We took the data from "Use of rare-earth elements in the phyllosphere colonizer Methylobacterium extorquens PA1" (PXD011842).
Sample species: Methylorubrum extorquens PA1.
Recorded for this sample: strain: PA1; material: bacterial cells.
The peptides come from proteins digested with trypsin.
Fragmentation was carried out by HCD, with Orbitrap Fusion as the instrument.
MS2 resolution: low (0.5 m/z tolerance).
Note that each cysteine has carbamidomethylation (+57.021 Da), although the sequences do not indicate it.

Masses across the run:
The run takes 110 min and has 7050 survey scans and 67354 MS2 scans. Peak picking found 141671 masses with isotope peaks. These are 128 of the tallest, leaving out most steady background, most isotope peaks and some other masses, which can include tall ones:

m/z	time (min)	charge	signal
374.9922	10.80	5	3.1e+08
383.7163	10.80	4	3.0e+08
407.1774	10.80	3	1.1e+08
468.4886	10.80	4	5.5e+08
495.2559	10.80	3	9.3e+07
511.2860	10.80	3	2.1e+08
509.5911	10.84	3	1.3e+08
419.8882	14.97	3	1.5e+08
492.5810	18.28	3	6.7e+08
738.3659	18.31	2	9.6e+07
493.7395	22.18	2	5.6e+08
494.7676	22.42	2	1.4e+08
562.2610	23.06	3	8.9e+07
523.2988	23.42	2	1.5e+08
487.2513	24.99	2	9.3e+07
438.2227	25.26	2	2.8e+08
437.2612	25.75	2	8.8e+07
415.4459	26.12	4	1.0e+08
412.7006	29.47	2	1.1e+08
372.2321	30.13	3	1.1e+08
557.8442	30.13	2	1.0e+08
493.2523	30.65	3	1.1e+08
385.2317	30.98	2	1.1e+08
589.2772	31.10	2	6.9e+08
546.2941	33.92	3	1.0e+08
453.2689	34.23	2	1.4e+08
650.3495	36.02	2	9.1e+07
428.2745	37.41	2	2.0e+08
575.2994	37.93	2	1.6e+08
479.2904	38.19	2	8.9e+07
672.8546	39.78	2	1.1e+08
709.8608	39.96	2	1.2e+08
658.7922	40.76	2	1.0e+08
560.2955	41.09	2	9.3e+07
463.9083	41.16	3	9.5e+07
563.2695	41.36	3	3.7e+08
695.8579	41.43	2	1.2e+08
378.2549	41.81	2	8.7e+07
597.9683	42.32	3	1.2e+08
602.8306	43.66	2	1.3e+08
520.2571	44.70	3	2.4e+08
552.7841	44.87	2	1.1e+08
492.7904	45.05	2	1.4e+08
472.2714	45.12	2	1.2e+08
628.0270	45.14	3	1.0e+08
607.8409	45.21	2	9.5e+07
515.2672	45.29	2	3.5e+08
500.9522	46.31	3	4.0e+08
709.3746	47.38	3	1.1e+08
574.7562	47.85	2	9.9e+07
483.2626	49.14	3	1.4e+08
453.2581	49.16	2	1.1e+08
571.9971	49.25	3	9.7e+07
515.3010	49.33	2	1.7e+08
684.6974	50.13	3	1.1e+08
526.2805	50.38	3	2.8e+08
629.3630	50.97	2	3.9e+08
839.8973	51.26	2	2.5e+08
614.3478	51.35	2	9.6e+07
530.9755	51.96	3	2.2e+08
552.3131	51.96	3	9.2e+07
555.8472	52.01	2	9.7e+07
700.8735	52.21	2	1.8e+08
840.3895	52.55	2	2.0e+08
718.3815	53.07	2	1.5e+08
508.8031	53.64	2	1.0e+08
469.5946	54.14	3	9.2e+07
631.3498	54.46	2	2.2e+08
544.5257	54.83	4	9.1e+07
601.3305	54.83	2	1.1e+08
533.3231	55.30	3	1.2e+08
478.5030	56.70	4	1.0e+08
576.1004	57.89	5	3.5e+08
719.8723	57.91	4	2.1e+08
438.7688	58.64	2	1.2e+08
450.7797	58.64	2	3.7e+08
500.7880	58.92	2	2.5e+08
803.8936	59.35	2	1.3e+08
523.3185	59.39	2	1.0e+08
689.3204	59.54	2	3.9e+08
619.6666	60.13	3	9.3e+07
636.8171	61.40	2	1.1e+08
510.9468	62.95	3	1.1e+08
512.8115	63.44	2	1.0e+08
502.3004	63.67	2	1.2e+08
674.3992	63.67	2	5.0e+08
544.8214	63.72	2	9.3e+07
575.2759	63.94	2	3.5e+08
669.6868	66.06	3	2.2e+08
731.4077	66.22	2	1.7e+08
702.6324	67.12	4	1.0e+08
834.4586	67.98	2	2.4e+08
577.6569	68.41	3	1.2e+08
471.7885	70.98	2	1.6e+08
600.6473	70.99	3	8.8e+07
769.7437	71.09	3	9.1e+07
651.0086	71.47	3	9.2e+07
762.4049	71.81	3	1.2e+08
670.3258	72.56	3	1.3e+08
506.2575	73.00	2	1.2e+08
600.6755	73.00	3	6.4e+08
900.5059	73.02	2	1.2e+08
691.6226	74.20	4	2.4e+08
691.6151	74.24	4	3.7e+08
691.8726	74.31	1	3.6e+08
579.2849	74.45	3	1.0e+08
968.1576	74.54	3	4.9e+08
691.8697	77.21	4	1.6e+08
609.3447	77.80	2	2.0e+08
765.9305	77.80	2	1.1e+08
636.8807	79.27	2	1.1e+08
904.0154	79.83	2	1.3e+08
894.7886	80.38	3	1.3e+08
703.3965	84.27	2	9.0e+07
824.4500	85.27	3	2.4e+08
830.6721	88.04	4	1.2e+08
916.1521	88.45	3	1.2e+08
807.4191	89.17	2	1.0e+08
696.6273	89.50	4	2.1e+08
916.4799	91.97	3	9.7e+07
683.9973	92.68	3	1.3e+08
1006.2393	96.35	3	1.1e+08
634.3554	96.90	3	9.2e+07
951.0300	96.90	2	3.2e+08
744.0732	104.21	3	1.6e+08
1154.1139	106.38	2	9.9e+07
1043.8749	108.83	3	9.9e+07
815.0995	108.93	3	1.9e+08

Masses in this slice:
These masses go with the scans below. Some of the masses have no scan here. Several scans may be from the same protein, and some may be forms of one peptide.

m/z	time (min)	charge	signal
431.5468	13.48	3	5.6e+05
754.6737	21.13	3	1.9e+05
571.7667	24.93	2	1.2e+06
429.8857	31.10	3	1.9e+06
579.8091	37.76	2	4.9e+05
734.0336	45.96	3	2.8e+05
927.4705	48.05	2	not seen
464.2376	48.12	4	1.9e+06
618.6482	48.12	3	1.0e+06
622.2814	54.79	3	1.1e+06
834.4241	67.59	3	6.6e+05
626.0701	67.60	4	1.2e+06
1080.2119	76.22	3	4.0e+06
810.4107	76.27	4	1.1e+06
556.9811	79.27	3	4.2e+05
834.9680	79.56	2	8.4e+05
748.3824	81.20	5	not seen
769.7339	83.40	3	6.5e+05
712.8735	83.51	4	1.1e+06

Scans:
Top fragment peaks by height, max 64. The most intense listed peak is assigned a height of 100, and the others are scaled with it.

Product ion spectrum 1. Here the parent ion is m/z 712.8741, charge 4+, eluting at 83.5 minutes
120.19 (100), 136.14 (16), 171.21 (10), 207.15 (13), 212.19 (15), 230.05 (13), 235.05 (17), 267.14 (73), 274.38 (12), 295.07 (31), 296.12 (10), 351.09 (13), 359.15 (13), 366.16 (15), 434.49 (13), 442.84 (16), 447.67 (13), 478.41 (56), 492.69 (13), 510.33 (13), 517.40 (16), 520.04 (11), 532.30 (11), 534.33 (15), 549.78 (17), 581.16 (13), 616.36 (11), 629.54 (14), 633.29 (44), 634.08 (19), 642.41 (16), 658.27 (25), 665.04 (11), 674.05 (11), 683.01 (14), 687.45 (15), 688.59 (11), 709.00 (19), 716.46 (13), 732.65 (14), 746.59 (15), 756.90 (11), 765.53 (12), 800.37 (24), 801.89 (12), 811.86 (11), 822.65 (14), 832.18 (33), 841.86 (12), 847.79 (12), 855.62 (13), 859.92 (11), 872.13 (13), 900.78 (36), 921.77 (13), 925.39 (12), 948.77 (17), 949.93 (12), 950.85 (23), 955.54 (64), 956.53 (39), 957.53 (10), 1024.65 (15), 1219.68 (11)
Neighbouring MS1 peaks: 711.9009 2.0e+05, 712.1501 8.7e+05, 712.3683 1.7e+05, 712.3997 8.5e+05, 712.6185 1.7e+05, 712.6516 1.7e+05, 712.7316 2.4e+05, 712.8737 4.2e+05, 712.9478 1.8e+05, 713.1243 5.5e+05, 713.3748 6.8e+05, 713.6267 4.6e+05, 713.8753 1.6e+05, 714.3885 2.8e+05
Ion assignments:
- 658.27: y5
- 955.54: y8 +PTV
- 478.41: y8(2+)
- 832.18: y14(2+)
- 900.78: y15(2+) +H
- 295.07: b2 +FF
- 366.16: b3 +A
- 642.41: b12(2+)
- 267.14: a2
- 633.29: y11(2+) or b12-18(2+)
- 120.19: immonium F
- 956.53: y8 M+1
Sequence: FFATGISLIVHPWNPNVPTVHMNTR (0.90)
Protein: coproporphyrinogen oxidase (hemF, A0A2N9AY61, Methylorubrum extorquens)

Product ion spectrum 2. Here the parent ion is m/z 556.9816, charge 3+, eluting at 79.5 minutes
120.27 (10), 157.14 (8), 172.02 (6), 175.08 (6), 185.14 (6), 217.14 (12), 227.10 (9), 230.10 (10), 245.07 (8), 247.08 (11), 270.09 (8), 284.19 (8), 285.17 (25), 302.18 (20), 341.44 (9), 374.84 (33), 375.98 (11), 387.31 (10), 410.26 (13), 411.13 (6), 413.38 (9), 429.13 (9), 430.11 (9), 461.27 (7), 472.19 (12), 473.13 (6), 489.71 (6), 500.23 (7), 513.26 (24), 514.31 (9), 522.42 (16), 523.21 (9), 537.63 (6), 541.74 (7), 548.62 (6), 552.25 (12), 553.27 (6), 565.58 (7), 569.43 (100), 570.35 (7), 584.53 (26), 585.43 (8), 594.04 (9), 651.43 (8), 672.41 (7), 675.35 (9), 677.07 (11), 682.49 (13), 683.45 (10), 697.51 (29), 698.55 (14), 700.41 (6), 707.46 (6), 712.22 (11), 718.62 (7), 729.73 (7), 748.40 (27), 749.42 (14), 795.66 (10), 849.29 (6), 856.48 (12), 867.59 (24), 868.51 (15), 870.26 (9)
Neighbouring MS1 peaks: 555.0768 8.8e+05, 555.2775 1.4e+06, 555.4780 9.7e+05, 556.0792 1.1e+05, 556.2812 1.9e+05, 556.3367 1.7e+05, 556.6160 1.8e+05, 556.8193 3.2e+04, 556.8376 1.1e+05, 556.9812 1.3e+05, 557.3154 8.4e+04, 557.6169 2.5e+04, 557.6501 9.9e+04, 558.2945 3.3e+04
Ion assignments:
- 175.08: y1 +R
- 374.84: y3 +TV
- 472.19: y4 +P
- 569.43: y5 +P
- 682.49: y6 +L
- 856.48: y8 +SS
- 500.23: b6
- 700.41: b8 +SI
- 748.40: b16(2+)
- 157.14: y1-18
- 552.25: y5-17
- 302.18: a4
- 429.13: b5 or y8(2+)
- 375.98: y3 M+1
- 570.35: y5 M+1
Sequence: TGGNVASILSSLPPTVR (0.99)
Protein: coproporphyrinogen oxidase (hemF, A0A2N9AY61, Methylorubrum extorquens)

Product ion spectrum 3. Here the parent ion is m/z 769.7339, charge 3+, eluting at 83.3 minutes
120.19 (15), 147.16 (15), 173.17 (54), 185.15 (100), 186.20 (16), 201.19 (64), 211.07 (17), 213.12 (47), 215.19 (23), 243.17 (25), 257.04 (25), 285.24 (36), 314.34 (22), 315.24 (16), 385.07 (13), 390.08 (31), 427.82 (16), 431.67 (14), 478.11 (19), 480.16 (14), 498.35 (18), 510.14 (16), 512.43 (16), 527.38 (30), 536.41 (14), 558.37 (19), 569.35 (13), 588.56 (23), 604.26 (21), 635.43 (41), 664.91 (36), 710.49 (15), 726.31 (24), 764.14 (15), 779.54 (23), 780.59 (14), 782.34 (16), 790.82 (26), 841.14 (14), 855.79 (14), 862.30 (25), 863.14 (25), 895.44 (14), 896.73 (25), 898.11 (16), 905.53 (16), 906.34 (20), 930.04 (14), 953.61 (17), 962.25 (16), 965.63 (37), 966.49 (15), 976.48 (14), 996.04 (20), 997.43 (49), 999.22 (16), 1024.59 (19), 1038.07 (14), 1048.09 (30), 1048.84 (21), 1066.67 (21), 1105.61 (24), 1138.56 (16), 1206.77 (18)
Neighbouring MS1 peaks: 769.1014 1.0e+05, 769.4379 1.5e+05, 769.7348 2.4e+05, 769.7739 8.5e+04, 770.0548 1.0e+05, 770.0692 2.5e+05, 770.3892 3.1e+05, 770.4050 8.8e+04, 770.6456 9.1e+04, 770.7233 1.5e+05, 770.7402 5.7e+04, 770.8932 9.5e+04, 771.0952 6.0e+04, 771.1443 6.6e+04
Ion assignments:
- 147.16: y1 +K
- 527.38: y5
- 965.63: y9
- 1066.67: y10 +T
- 569.35: y11(2+) +A
- 790.82: y15(2+)
- 841.14: y16(2+) +T
- 905.53: y17(2+) +E
- 604.26: y17(3+)
- 962.25: y18(2+) +L
- 1048.09: y20(2+) +TA
- 213.12: b2 +IV
- 314.34: b3 +T
- 498.35: b5 +AL
- 710.49: b7-18
- 185.15: a2
- 997.43: b19(2+) or y19(2+)
- 764.14: parent-18(3+)
- 120.19: immonium F
- 966.49: y9 M+1
Sequence: IVTALETLEAEATGPFHPDAPK (0.99)
Protein: coproporphyrinogen oxidase (hemF, A0A2N9AY61, Methylorubrum extorquens)

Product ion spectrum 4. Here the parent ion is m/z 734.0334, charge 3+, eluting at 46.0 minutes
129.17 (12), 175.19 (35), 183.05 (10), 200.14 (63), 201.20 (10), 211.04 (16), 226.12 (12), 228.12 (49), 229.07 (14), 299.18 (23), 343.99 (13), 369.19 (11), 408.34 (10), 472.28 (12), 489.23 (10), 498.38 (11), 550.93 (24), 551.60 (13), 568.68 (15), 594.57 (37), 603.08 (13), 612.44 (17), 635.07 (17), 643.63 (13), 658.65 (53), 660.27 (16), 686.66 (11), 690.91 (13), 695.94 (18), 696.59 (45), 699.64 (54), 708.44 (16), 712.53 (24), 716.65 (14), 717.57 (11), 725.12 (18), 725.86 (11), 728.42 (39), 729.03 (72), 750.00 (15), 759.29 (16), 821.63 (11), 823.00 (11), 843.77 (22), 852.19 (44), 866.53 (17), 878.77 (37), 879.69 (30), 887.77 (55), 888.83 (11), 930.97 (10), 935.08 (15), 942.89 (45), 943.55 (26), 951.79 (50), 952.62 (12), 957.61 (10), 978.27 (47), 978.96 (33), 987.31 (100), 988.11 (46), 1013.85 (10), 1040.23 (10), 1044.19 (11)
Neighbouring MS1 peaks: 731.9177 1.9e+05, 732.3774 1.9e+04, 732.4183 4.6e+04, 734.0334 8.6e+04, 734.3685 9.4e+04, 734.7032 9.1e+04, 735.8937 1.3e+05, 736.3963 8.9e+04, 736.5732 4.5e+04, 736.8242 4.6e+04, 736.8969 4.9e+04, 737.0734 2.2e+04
Ion assignments:
- 175.19: y1 +R
- 686.66: y5
- 343.99: y5(2+)
- 408.34: y6(2+) +E
- 708.44: y11(2+)
- 759.29: y12(2+) +T
- 852.19: y13(2+) +W
- 887.77: y14(2+) +A
- 951.79: y15(2+) +Q
- 987.31: y16(2+) +A
- 658.65: y16(3+)
- 228.12: b2 +NL
- 299.18: b3 +A
- 498.38: b5 +QA
- 1013.85: b17(2+)
- 211.04: b2-17
- 200.14: a2
- 550.93: b10(2+) or y8(2+)
- 728.42: parent-18(3+)
Sequence: NLAQAWTEADREEQQVRR (0.99)
Protein: coproporphyrinogen oxidase (hemF, A0A2N9AY61, Methylorubrum extorquens)

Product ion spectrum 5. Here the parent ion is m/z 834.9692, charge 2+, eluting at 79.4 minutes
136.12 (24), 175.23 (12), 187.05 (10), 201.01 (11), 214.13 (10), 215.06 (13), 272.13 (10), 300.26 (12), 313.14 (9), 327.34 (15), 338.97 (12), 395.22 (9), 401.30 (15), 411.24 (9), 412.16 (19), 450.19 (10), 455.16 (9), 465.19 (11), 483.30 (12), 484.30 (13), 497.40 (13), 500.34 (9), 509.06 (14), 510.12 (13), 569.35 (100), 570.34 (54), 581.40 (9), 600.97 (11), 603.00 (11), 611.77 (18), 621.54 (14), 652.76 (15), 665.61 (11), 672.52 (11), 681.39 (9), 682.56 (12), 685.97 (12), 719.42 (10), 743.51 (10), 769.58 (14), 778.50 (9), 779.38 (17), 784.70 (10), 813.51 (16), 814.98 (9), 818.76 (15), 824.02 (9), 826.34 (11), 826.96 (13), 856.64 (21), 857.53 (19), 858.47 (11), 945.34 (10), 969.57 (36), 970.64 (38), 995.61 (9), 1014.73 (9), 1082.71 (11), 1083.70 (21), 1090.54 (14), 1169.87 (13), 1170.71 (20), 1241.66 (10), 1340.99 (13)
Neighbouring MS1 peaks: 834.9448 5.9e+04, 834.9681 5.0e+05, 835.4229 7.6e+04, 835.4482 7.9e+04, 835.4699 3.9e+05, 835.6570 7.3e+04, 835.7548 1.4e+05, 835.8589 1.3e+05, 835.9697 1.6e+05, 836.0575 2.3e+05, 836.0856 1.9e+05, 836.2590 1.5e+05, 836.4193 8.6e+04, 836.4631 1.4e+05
Same neutral mass as scan 2, at another charge and at about the same time. Shared peaks include scan 2's b6, y1, y5, y6 and y8.
Ion assignments:
- 175.23: y1 +R
- 569.35: y5
- 682.56: y6 +L
- 769.58: y7 +S
- 856.64: y8 +S
- 969.57: y9 +L
- 1169.87: y11 +SI
- 784.70: y16(2+)
- 500.34: b6
- 813.51: b9 +SIL
- 313.14: b4-17
- 411.24: b5-18
- 412.16: b5-17
- 483.30: b6-17
- 970.64: b11-17
- 1083.70: b12-17
- 401.30: a5
- 1082.71: y10 or b12-18
- 826.34: parent-18(2+)
Sequence: TGGNVASILSSLPPTVR (0.99)
Protein: coproporphyrinogen oxidase (hemF, A0A2N9AY61, Methylorubrum extorquens)

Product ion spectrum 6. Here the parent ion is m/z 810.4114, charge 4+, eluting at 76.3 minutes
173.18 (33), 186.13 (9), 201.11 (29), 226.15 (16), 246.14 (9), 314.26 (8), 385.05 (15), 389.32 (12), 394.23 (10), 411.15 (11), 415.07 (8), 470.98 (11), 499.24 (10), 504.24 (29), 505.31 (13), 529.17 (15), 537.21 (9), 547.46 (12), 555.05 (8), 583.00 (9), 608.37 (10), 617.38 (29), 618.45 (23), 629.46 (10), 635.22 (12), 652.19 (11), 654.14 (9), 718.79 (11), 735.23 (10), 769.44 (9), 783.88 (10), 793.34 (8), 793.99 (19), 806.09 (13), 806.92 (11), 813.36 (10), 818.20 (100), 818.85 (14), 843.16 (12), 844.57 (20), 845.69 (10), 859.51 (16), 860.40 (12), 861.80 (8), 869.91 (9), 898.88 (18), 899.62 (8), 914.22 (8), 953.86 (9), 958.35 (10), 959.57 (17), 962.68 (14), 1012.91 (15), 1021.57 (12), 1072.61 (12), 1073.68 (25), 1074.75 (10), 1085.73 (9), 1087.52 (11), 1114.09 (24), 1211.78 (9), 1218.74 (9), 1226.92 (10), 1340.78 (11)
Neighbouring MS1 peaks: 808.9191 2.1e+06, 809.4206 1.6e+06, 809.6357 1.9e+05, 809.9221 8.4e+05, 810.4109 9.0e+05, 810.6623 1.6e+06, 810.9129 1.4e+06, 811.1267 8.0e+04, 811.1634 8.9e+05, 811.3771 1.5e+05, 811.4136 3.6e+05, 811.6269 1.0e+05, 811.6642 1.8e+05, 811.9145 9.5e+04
Ion assignments:
- 389.32: y3 +TLR
- 504.24: y4 +D
- 617.38: y5 +L
- 844.57: y7 +NL
- 959.57: y8 +D
- 1340.78: y12
- 843.16: y15(2+) +TDK
- 1021.57: y18(2+) +TQQ
- 1085.73: y19(2+) +Q
- 1114.09: y20(2+) +G
- 1226.92: y22(2+) +PQ
- 818.20: y22(3+)
- 201.11: b2 +SI
- 314.26: b3 +L
- 629.46: b6 +DEA
- 173.18: a2
- 806.09: parent-18(4+)
- 845.69: y7 M+1
Sequence: SILDEAGTPQGQTQQTDKPVNADNLLDTLR (0.98)
Protein: Protein-export membrane protein SecG (secG, A0AAX3WHA4, Methylorubrum extorquens)

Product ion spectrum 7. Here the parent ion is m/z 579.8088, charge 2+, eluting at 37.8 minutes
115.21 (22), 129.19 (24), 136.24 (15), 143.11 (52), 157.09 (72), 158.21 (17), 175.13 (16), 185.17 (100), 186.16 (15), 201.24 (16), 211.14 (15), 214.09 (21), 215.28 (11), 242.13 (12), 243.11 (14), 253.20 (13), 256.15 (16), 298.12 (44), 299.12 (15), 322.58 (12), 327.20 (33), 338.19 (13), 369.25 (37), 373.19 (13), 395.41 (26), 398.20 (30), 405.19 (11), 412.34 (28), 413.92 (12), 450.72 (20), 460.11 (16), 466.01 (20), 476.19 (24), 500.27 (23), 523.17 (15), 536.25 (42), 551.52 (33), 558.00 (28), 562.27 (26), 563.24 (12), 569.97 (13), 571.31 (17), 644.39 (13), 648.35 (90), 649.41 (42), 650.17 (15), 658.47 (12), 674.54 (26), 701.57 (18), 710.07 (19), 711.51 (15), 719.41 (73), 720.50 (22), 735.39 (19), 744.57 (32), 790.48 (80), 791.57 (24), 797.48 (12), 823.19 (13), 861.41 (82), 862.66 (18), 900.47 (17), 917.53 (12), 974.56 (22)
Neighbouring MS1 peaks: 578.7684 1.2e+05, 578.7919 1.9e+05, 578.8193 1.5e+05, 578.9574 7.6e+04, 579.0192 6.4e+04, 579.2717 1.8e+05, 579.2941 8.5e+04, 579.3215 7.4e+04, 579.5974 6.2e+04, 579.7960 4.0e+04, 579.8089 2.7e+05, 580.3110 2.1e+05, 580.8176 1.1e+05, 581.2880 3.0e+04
Ion assignments:
- 175.13: y1 +R
- 405.19: y3 +TE
- 476.19: y4 +A
- 648.35: y6 +GD
- 719.41: y7 +A
- 790.48: y8 +A
- 861.41: y9 +A
- 974.56: y10 +L
- 185.17: b2 +AL
- 298.12: b3 +L
- 369.25: b4 +A
- 412.34: a5
- 157.09: a2 or y1-18
- 649.41: y6 M+1
- 720.50: y7 M+1
- 791.57: y8 M+1
Sequence: ALLAAAGDATER (0.99)
Protein: Uncharacterized protein (KEC54_08430, A0AAX3WNC4, Methylorubrum extorquens)

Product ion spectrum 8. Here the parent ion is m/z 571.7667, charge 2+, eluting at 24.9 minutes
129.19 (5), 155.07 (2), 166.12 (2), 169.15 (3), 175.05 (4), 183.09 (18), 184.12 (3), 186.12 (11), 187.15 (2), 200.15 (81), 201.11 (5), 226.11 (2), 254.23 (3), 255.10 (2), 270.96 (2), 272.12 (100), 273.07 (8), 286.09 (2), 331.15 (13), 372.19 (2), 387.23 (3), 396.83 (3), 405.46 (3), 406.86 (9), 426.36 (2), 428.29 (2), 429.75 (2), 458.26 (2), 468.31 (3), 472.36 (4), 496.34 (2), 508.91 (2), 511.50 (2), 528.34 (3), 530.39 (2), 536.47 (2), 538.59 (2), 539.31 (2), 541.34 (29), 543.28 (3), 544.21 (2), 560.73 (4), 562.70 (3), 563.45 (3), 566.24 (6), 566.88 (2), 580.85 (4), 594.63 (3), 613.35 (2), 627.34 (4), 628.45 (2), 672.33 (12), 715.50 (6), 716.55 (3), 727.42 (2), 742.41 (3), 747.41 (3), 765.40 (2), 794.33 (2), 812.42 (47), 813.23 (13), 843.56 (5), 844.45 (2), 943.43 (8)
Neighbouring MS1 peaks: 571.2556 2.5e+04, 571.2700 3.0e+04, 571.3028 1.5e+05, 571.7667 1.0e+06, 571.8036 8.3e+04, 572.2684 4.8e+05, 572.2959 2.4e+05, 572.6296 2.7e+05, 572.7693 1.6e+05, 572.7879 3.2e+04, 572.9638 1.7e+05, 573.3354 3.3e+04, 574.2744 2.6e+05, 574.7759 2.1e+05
Ion assignments:
- 175.05: y1 +R
- 272.12: y2 +P
- 387.23: y3 +D
- 812.42: y8
- 406.86: y8(2+)
- 943.43: y9 +M
- 200.15: b2 +AQ
- 331.15: b3 +M
- 428.29: b4 +P
- 627.34: b7 +GAA
- 254.23: y2-18
- 794.33: y8-18
- 183.09: b2-17
- 539.31: b6-17
- 813.23: y8 M+1
Sequence: AQMPGAAEDPR (0.99)
Protein: coproporphyrinogen oxidase (hemF, A0A2N9AY61, Methylorubrum extorquens)

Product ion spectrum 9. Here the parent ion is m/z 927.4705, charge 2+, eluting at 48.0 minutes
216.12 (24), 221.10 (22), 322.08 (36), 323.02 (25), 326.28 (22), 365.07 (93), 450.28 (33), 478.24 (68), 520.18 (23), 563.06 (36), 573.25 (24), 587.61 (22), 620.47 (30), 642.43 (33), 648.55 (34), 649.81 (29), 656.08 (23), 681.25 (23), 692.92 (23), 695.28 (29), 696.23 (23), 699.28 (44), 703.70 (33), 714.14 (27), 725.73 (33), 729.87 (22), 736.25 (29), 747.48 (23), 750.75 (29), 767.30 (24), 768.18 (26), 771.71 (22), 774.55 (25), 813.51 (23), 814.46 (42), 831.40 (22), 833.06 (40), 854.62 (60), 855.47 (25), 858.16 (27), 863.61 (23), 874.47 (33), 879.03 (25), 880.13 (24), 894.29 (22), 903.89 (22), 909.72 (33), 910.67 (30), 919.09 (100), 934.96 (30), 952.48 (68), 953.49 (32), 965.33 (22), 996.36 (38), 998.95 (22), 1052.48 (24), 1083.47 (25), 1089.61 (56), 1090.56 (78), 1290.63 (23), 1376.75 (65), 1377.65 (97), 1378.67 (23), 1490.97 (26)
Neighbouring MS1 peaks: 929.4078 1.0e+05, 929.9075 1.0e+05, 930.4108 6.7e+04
Ion assignments:
- 322.08: y2 +FR
- 952.48: y8
- 1089.61: y9 +H
- 1376.75: y12 +STV
- 863.61: y15(2+) +VHI
- 365.07: b4
- 478.24: b5 +I
- 747.48: b8-18
- 450.28: a5
- 953.49: y8 M+1
Sequence: AGVHISTVHGEFAPEFR (0.90)
Protein: coproporphyrinogen oxidase (hemF, A0A2N9AY61, Methylorubrum extorquens)

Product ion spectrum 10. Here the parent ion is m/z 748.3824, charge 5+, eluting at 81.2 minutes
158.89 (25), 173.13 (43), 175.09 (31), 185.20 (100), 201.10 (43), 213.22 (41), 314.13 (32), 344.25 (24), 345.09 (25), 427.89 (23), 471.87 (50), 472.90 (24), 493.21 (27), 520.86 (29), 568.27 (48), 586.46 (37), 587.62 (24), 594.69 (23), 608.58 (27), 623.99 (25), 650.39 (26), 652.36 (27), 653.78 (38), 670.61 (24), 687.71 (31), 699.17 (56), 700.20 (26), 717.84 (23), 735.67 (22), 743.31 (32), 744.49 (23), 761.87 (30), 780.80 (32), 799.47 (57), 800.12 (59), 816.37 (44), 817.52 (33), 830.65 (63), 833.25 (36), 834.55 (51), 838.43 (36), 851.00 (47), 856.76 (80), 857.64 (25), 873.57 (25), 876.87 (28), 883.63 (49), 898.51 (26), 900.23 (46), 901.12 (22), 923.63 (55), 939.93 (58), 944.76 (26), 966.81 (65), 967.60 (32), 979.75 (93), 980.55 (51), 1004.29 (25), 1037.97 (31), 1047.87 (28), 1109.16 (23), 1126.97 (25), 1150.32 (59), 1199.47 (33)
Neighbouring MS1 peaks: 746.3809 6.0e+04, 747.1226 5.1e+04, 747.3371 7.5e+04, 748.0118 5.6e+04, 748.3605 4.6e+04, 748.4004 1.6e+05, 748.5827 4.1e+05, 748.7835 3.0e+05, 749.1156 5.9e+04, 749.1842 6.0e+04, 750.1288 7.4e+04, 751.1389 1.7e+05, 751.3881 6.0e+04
Ion assignments:
- 175.09: y1 +R
- 586.46: y4 +PWQ
- 344.25: y5(2+) +T
- 873.57: y15(2+)
- 979.75: y17(2+) +PD
- 1047.87: y18(2+) +H
- 699.17: y18(3+)
- 799.47: y21(3+) +GPF
- 833.25: y22(3+) +T
- 923.63: y25(3+) +AEA
- 966.81: y26(3+) +E
- 1004.29: y27(3+) +L
- 1037.97: y28(3+) +T
- 213.22: b2 +IV
- 314.13: b3 +T
- 939.93: b18(2+)
- 830.65: b24(3+)
- 568.27: y4-18
- 185.20: a2
- 158.89: immonium W
Sequence: IVTALETLEAEATGPFHPDAPKEAGTFEKTPWQR (0.98)
Protein: coproporphyrinogen oxidase (hemF, A0A2N9AY61, Methylorubrum extorquens)

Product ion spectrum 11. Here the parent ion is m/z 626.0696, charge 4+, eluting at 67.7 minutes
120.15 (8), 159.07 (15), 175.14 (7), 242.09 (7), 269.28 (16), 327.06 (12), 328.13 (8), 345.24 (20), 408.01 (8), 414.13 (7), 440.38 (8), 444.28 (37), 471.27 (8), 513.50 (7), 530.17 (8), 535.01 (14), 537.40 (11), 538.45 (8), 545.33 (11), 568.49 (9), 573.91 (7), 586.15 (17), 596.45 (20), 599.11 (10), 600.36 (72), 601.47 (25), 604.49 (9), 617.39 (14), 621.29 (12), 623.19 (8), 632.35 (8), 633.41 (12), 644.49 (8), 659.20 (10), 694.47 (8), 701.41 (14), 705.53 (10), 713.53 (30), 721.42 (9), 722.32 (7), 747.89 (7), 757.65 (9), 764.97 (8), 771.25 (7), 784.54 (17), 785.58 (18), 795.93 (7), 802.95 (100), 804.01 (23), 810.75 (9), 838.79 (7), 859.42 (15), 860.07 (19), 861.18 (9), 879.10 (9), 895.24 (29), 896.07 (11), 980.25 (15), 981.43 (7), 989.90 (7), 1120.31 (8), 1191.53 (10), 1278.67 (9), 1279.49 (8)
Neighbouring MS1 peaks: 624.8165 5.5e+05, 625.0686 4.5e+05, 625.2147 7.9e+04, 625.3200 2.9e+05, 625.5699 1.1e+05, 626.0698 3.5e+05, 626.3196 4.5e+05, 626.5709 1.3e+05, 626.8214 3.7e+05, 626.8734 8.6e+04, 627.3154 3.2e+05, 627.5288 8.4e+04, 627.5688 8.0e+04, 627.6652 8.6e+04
Ion assignments:
- 175.14: y1 +R
- 345.24: y3 +IG
- 444.28: y4 +V
- 600.36: y6 +GV
- 713.53: y7 +L
- 784.54: y8 +A
- 705.53: y14(2+)
- 414.13: b4
- 1191.53: b11
- 596.45: b11(2+)
- 1278.67: b12 +S
- 802.95: b15(2+) +PND
- 859.42: b16(2+) +I
- 895.24: b17(2+) +A
- 980.25: b19(2+) +LG
- 757.65: b22(3+) +VVI
- 159.07: a2
- 601.47: y6 M+1
- 1279.49: b12 M+1
Sequence: DAQVAMSHHDVSPNDIALGVVIGR (0.99)
Protein: Arabinose ABC transporter permease (BK022_07700, A0A1S1P7K4, Methylorubrum extorquens)

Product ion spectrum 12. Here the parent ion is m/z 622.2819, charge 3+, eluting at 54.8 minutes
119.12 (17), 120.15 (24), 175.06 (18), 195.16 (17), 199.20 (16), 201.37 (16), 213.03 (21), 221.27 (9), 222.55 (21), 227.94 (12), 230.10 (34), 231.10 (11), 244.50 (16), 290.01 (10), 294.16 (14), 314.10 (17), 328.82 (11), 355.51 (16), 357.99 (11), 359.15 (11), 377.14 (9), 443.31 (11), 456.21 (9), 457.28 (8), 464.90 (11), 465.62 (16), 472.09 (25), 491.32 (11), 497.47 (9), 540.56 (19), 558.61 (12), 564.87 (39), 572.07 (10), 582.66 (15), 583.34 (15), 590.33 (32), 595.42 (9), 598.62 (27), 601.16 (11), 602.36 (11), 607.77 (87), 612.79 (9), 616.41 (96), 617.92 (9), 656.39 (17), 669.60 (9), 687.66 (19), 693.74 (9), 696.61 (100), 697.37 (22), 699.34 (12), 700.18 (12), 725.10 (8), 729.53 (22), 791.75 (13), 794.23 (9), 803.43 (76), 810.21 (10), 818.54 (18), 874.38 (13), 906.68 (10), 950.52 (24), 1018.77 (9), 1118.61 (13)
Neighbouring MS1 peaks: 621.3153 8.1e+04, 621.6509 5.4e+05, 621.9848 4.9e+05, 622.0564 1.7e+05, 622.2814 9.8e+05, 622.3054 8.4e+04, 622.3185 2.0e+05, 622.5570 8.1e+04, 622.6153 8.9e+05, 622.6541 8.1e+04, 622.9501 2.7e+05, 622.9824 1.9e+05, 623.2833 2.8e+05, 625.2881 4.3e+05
Ion assignments:
- 175.06: y1 +R
- 656.39: y5
- 328.82: y5(2+)
- 803.43: y6 +F
- 950.52: y7 +F
- 590.33: y9(2+) +TQ
- 696.61: y11(2+) +PD
- 464.90: y11(3+)
- 818.54: y13(2+) +ED
- 230.10: b2 +TQ
- 359.15: b3 +E
- 456.21: b4-18
- 616.41: parent-18(3+)
- 120.15: immonium F
Sequence: TQEDPDTQFFHACLR (0.99)
Protein: coproporphyrinogen oxidase (hemF, A0A2N9AY61, Methylorubrum extorquens)

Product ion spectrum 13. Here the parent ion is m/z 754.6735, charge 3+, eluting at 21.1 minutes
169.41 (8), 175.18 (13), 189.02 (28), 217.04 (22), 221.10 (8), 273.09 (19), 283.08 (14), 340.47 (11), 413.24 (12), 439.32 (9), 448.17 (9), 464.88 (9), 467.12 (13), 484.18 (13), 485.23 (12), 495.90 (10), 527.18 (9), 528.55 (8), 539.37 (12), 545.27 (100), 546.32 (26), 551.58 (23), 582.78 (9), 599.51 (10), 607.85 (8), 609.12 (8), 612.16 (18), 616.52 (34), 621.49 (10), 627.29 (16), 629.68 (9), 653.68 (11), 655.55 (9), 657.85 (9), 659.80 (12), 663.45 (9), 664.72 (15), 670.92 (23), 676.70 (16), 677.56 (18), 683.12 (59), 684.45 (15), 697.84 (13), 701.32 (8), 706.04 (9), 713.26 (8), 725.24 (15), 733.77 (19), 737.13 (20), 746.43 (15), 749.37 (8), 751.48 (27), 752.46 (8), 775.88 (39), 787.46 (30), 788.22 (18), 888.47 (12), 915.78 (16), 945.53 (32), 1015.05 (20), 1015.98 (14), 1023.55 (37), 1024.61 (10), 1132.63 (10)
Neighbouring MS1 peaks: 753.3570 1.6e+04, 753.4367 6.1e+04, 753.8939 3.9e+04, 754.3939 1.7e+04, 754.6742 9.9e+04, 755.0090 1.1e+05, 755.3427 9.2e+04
Ion assignments:
- 175.18: y1 +R
- 448.17: y4 +SGE
- 545.27: y5 +P
- 616.52: y6 +A
- 787.46: y8 +GN
- 888.47: y9 +T
- 945.53: y10 +G
- 775.88: y17(2+)
- 1023.55: y23(2+)
- 683.12: y23(3+)
- 217.04: b2 +SE
- 655.55: b7
- 539.37: b6-17
- 684.45: a8
- 546.32: y5 M+1
Sequence: SEPGKGVGMGSGSGEGTGNAPSGER (0.90)
Protein: Uncharacterized protein (KEC54_08430, A0AAX3WNC4, Methylorubrum extorquens)

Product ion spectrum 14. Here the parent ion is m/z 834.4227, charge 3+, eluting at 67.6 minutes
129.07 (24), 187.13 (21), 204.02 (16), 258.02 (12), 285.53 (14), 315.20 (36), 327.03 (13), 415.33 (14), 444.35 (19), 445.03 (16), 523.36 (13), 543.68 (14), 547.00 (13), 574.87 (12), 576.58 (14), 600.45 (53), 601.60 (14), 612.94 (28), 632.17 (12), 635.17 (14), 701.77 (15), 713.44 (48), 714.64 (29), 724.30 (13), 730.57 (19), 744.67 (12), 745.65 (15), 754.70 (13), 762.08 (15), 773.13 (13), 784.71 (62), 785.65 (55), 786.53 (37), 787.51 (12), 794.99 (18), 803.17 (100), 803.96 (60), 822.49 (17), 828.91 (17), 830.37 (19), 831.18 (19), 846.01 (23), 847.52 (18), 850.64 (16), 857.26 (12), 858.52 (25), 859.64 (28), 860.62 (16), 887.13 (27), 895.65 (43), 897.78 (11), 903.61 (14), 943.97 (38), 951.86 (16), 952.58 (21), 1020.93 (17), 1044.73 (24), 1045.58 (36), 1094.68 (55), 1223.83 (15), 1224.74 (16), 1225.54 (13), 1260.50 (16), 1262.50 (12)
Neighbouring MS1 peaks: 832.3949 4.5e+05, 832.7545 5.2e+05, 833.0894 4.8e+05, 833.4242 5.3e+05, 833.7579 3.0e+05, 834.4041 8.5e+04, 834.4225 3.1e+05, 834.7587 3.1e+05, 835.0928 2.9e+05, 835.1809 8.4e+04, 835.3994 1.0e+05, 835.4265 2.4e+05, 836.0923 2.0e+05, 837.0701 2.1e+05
The same neutral mass as scan 11, in a different charge state and at about the same time. The peaks in common include scan 11's b15(2+), b16(2+), y4, y6, y7 and y8.
Ion assignments:
- 444.35: y4
- 600.45: y6 +GV
- 713.44: y7 +L
- 784.71: y8 +A
- 897.78: y9 +I
- 1223.83: y12 +PND
- 943.97: y18(2+)
- 1044.73: y20(2+) +AM
- 187.13: b2 +DA
- 315.20: b3 +Q
- 547.00: b10(2+)
- 745.65: b14(2+)
- 803.17: b15(2+) +D
- 859.64: b16(2+) +I
- 850.64: b16-18(2+)
- 822.49: b8-18 or y16-18(2+)
- 601.60: y6 M+1
- 714.64: y7 M+1
Sequence: DAQVAMSHHDVSPNDIALGVVIGR (0.99)
Protein: Arabinose ABC transporter permease (BK022_07700, A0A1S1P7K4, Methylorubrum extorquens)

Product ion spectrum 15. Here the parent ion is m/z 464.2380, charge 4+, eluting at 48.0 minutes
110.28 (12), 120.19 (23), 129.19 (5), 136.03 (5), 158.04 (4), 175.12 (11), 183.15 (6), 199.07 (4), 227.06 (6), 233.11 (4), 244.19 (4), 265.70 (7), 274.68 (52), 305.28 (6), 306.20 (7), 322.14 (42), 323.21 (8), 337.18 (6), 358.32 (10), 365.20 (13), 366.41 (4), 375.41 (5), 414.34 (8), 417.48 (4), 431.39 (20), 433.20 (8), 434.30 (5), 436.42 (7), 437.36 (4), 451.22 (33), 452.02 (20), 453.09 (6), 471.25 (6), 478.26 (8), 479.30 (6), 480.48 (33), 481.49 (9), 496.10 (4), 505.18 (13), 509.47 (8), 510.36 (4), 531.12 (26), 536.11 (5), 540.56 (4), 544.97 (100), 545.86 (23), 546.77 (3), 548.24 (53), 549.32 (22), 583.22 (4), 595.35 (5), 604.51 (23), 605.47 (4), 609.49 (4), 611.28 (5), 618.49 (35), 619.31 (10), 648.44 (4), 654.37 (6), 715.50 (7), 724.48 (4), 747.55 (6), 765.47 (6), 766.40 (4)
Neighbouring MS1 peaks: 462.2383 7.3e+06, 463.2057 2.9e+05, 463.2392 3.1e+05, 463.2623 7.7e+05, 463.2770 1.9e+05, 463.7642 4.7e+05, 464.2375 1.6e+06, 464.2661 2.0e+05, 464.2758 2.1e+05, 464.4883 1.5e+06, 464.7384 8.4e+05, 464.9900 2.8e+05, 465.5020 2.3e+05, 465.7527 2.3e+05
The same neutral mass as scan 9, in a different charge state and at about the same time. The peaks in common include that scan's b4, b5 and y2.
Ion assignments:
- 175.12: y1 +R
- 322.14: y2 +F
- 451.22: y3 +E
- 548.24: y4 +P
- 274.68: y4(2+)
- 619.31: y5 +A
- 129.19: b2 +AG
- 365.20: b4 +VH
- 478.26: b5 +I
- 765.47: b8 +STV
- 480.48: b10(2+) +HG
- 544.97: b11(2+) +E
- 618.49: b12(2+) +F
- 158.04: y1-17
- 433.20: y3-18
- 120.19: immonium F
- 549.32: y4 M+1
Sequence: AGVHISTVHGEFAPEFR (0.99)
Protein: coproporphyrinogen oxidase (hemF, A0A2N9AY61, Methylorubrum extorquens)

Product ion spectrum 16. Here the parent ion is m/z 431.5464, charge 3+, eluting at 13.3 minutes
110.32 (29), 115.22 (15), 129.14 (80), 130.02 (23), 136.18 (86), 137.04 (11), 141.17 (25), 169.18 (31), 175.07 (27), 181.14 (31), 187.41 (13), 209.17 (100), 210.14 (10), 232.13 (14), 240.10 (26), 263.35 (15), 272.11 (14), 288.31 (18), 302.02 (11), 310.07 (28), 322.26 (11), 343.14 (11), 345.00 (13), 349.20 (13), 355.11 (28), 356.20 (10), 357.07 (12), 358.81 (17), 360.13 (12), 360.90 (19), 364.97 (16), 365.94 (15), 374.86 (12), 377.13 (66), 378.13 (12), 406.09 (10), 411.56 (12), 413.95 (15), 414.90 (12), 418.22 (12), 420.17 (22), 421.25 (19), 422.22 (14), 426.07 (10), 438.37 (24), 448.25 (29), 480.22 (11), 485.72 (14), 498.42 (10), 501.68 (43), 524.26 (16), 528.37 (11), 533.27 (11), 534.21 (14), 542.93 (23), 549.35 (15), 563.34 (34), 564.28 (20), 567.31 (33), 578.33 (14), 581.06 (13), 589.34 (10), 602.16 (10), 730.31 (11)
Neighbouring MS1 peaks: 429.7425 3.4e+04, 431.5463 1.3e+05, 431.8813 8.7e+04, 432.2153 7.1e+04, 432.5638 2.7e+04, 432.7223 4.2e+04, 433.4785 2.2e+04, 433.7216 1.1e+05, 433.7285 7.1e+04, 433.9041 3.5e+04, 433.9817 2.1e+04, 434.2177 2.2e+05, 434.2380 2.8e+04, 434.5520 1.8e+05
Ion assignments:
- 310.07: y2 +YK
- 438.37: y3 +K
- 567.31: y4 +E
- 730.31: y5 +Y
- 542.93: y9(2+)
- 578.33: y10(2+) +A
- 209.17: b2 +HA
- 377.13: b4 +PA
- 448.25: b5 +A
- 563.34: b6 +D
- 129.14: y1-18
- 181.14: a2
- 136.18: immonium Y
- 378.13: b4 M+1
Sequence: HAPAADYEKYK (0.99)
Protein: coproporphyrinogen oxidase (hemF, A0A2N9AY61, Methylorubrum extorquens)

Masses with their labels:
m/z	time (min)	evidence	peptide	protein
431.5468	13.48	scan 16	HAPAADYEKYK	hemF
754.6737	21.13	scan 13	SEPGKGVGMGSGSGEGTGNAPSGER	Uncharacterized protein (A0AAX3WNC4)
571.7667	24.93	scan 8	AQMPGAAEDPR	hemF
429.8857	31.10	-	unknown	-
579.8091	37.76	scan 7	ALLAAAGDATER	Uncharacterized protein (A0AAX3WNC4)
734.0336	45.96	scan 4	NLAQAWTEADREEQQVRR	hemF
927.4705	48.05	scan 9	AGVHISTVHGEFAPEFR	hemF
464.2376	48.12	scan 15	AGVHISTVHGEFAPEFR	hemF
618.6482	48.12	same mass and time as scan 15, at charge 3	AGVHISTVHGEFAPEFR	hemF
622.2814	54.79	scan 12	TQEDPDTQFFHACLR	hemF
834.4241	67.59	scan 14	DAQVAMSHHDVSPNDIALGVVIGR	Arabinose ABC transporter permease (A0A1S1P7K4)
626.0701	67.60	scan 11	DAQVAMSHHDVSPNDIALGVVIGR	Arabinose ABC transporter permease (A0A1S1P7K4)
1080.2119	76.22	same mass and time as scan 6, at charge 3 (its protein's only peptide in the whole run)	SILDEAGTPQGQTQQTDKPVNADNLLDTLR	secG (rests on one peptide)
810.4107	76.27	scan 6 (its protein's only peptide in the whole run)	SILDEAGTPQGQTQQTDKPVNADNLLDTLR	secG (rests on one peptide)
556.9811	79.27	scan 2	TGGNVASILSSLPPTVR	hemF
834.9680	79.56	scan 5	TGGNVASILSSLPPTVR	hemF
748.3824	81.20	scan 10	IVTALETLEAEATGPFHPDAPKEAGTFEKTPWQR	hemF
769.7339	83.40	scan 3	IVTALETLEAEATGPFHPDAPK	hemF
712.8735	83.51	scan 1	FFATGISLIVHPWNPNVPTVHMNTR	hemF

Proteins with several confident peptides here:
- Scans 1, 2, 3, 4, 5, 8, 9, 10, 12, 15 and 16: 9 peptides of coproporphyrinogen oxidase (hemF, A0A2N9AY61, Methylorubrum extorquens). These scans cover residues 33-66, 90-142, 166-180, 186-196, 252-269 and 289-305 of its 307 residues.
- Scans 7 and 13: 2 peptides of Uncharacterized protein (KEC54_08430, A0AAX3WNC4, Methylorubrum extorquens). These scans cover residues 2-26 and 70-81 of its 93 residues.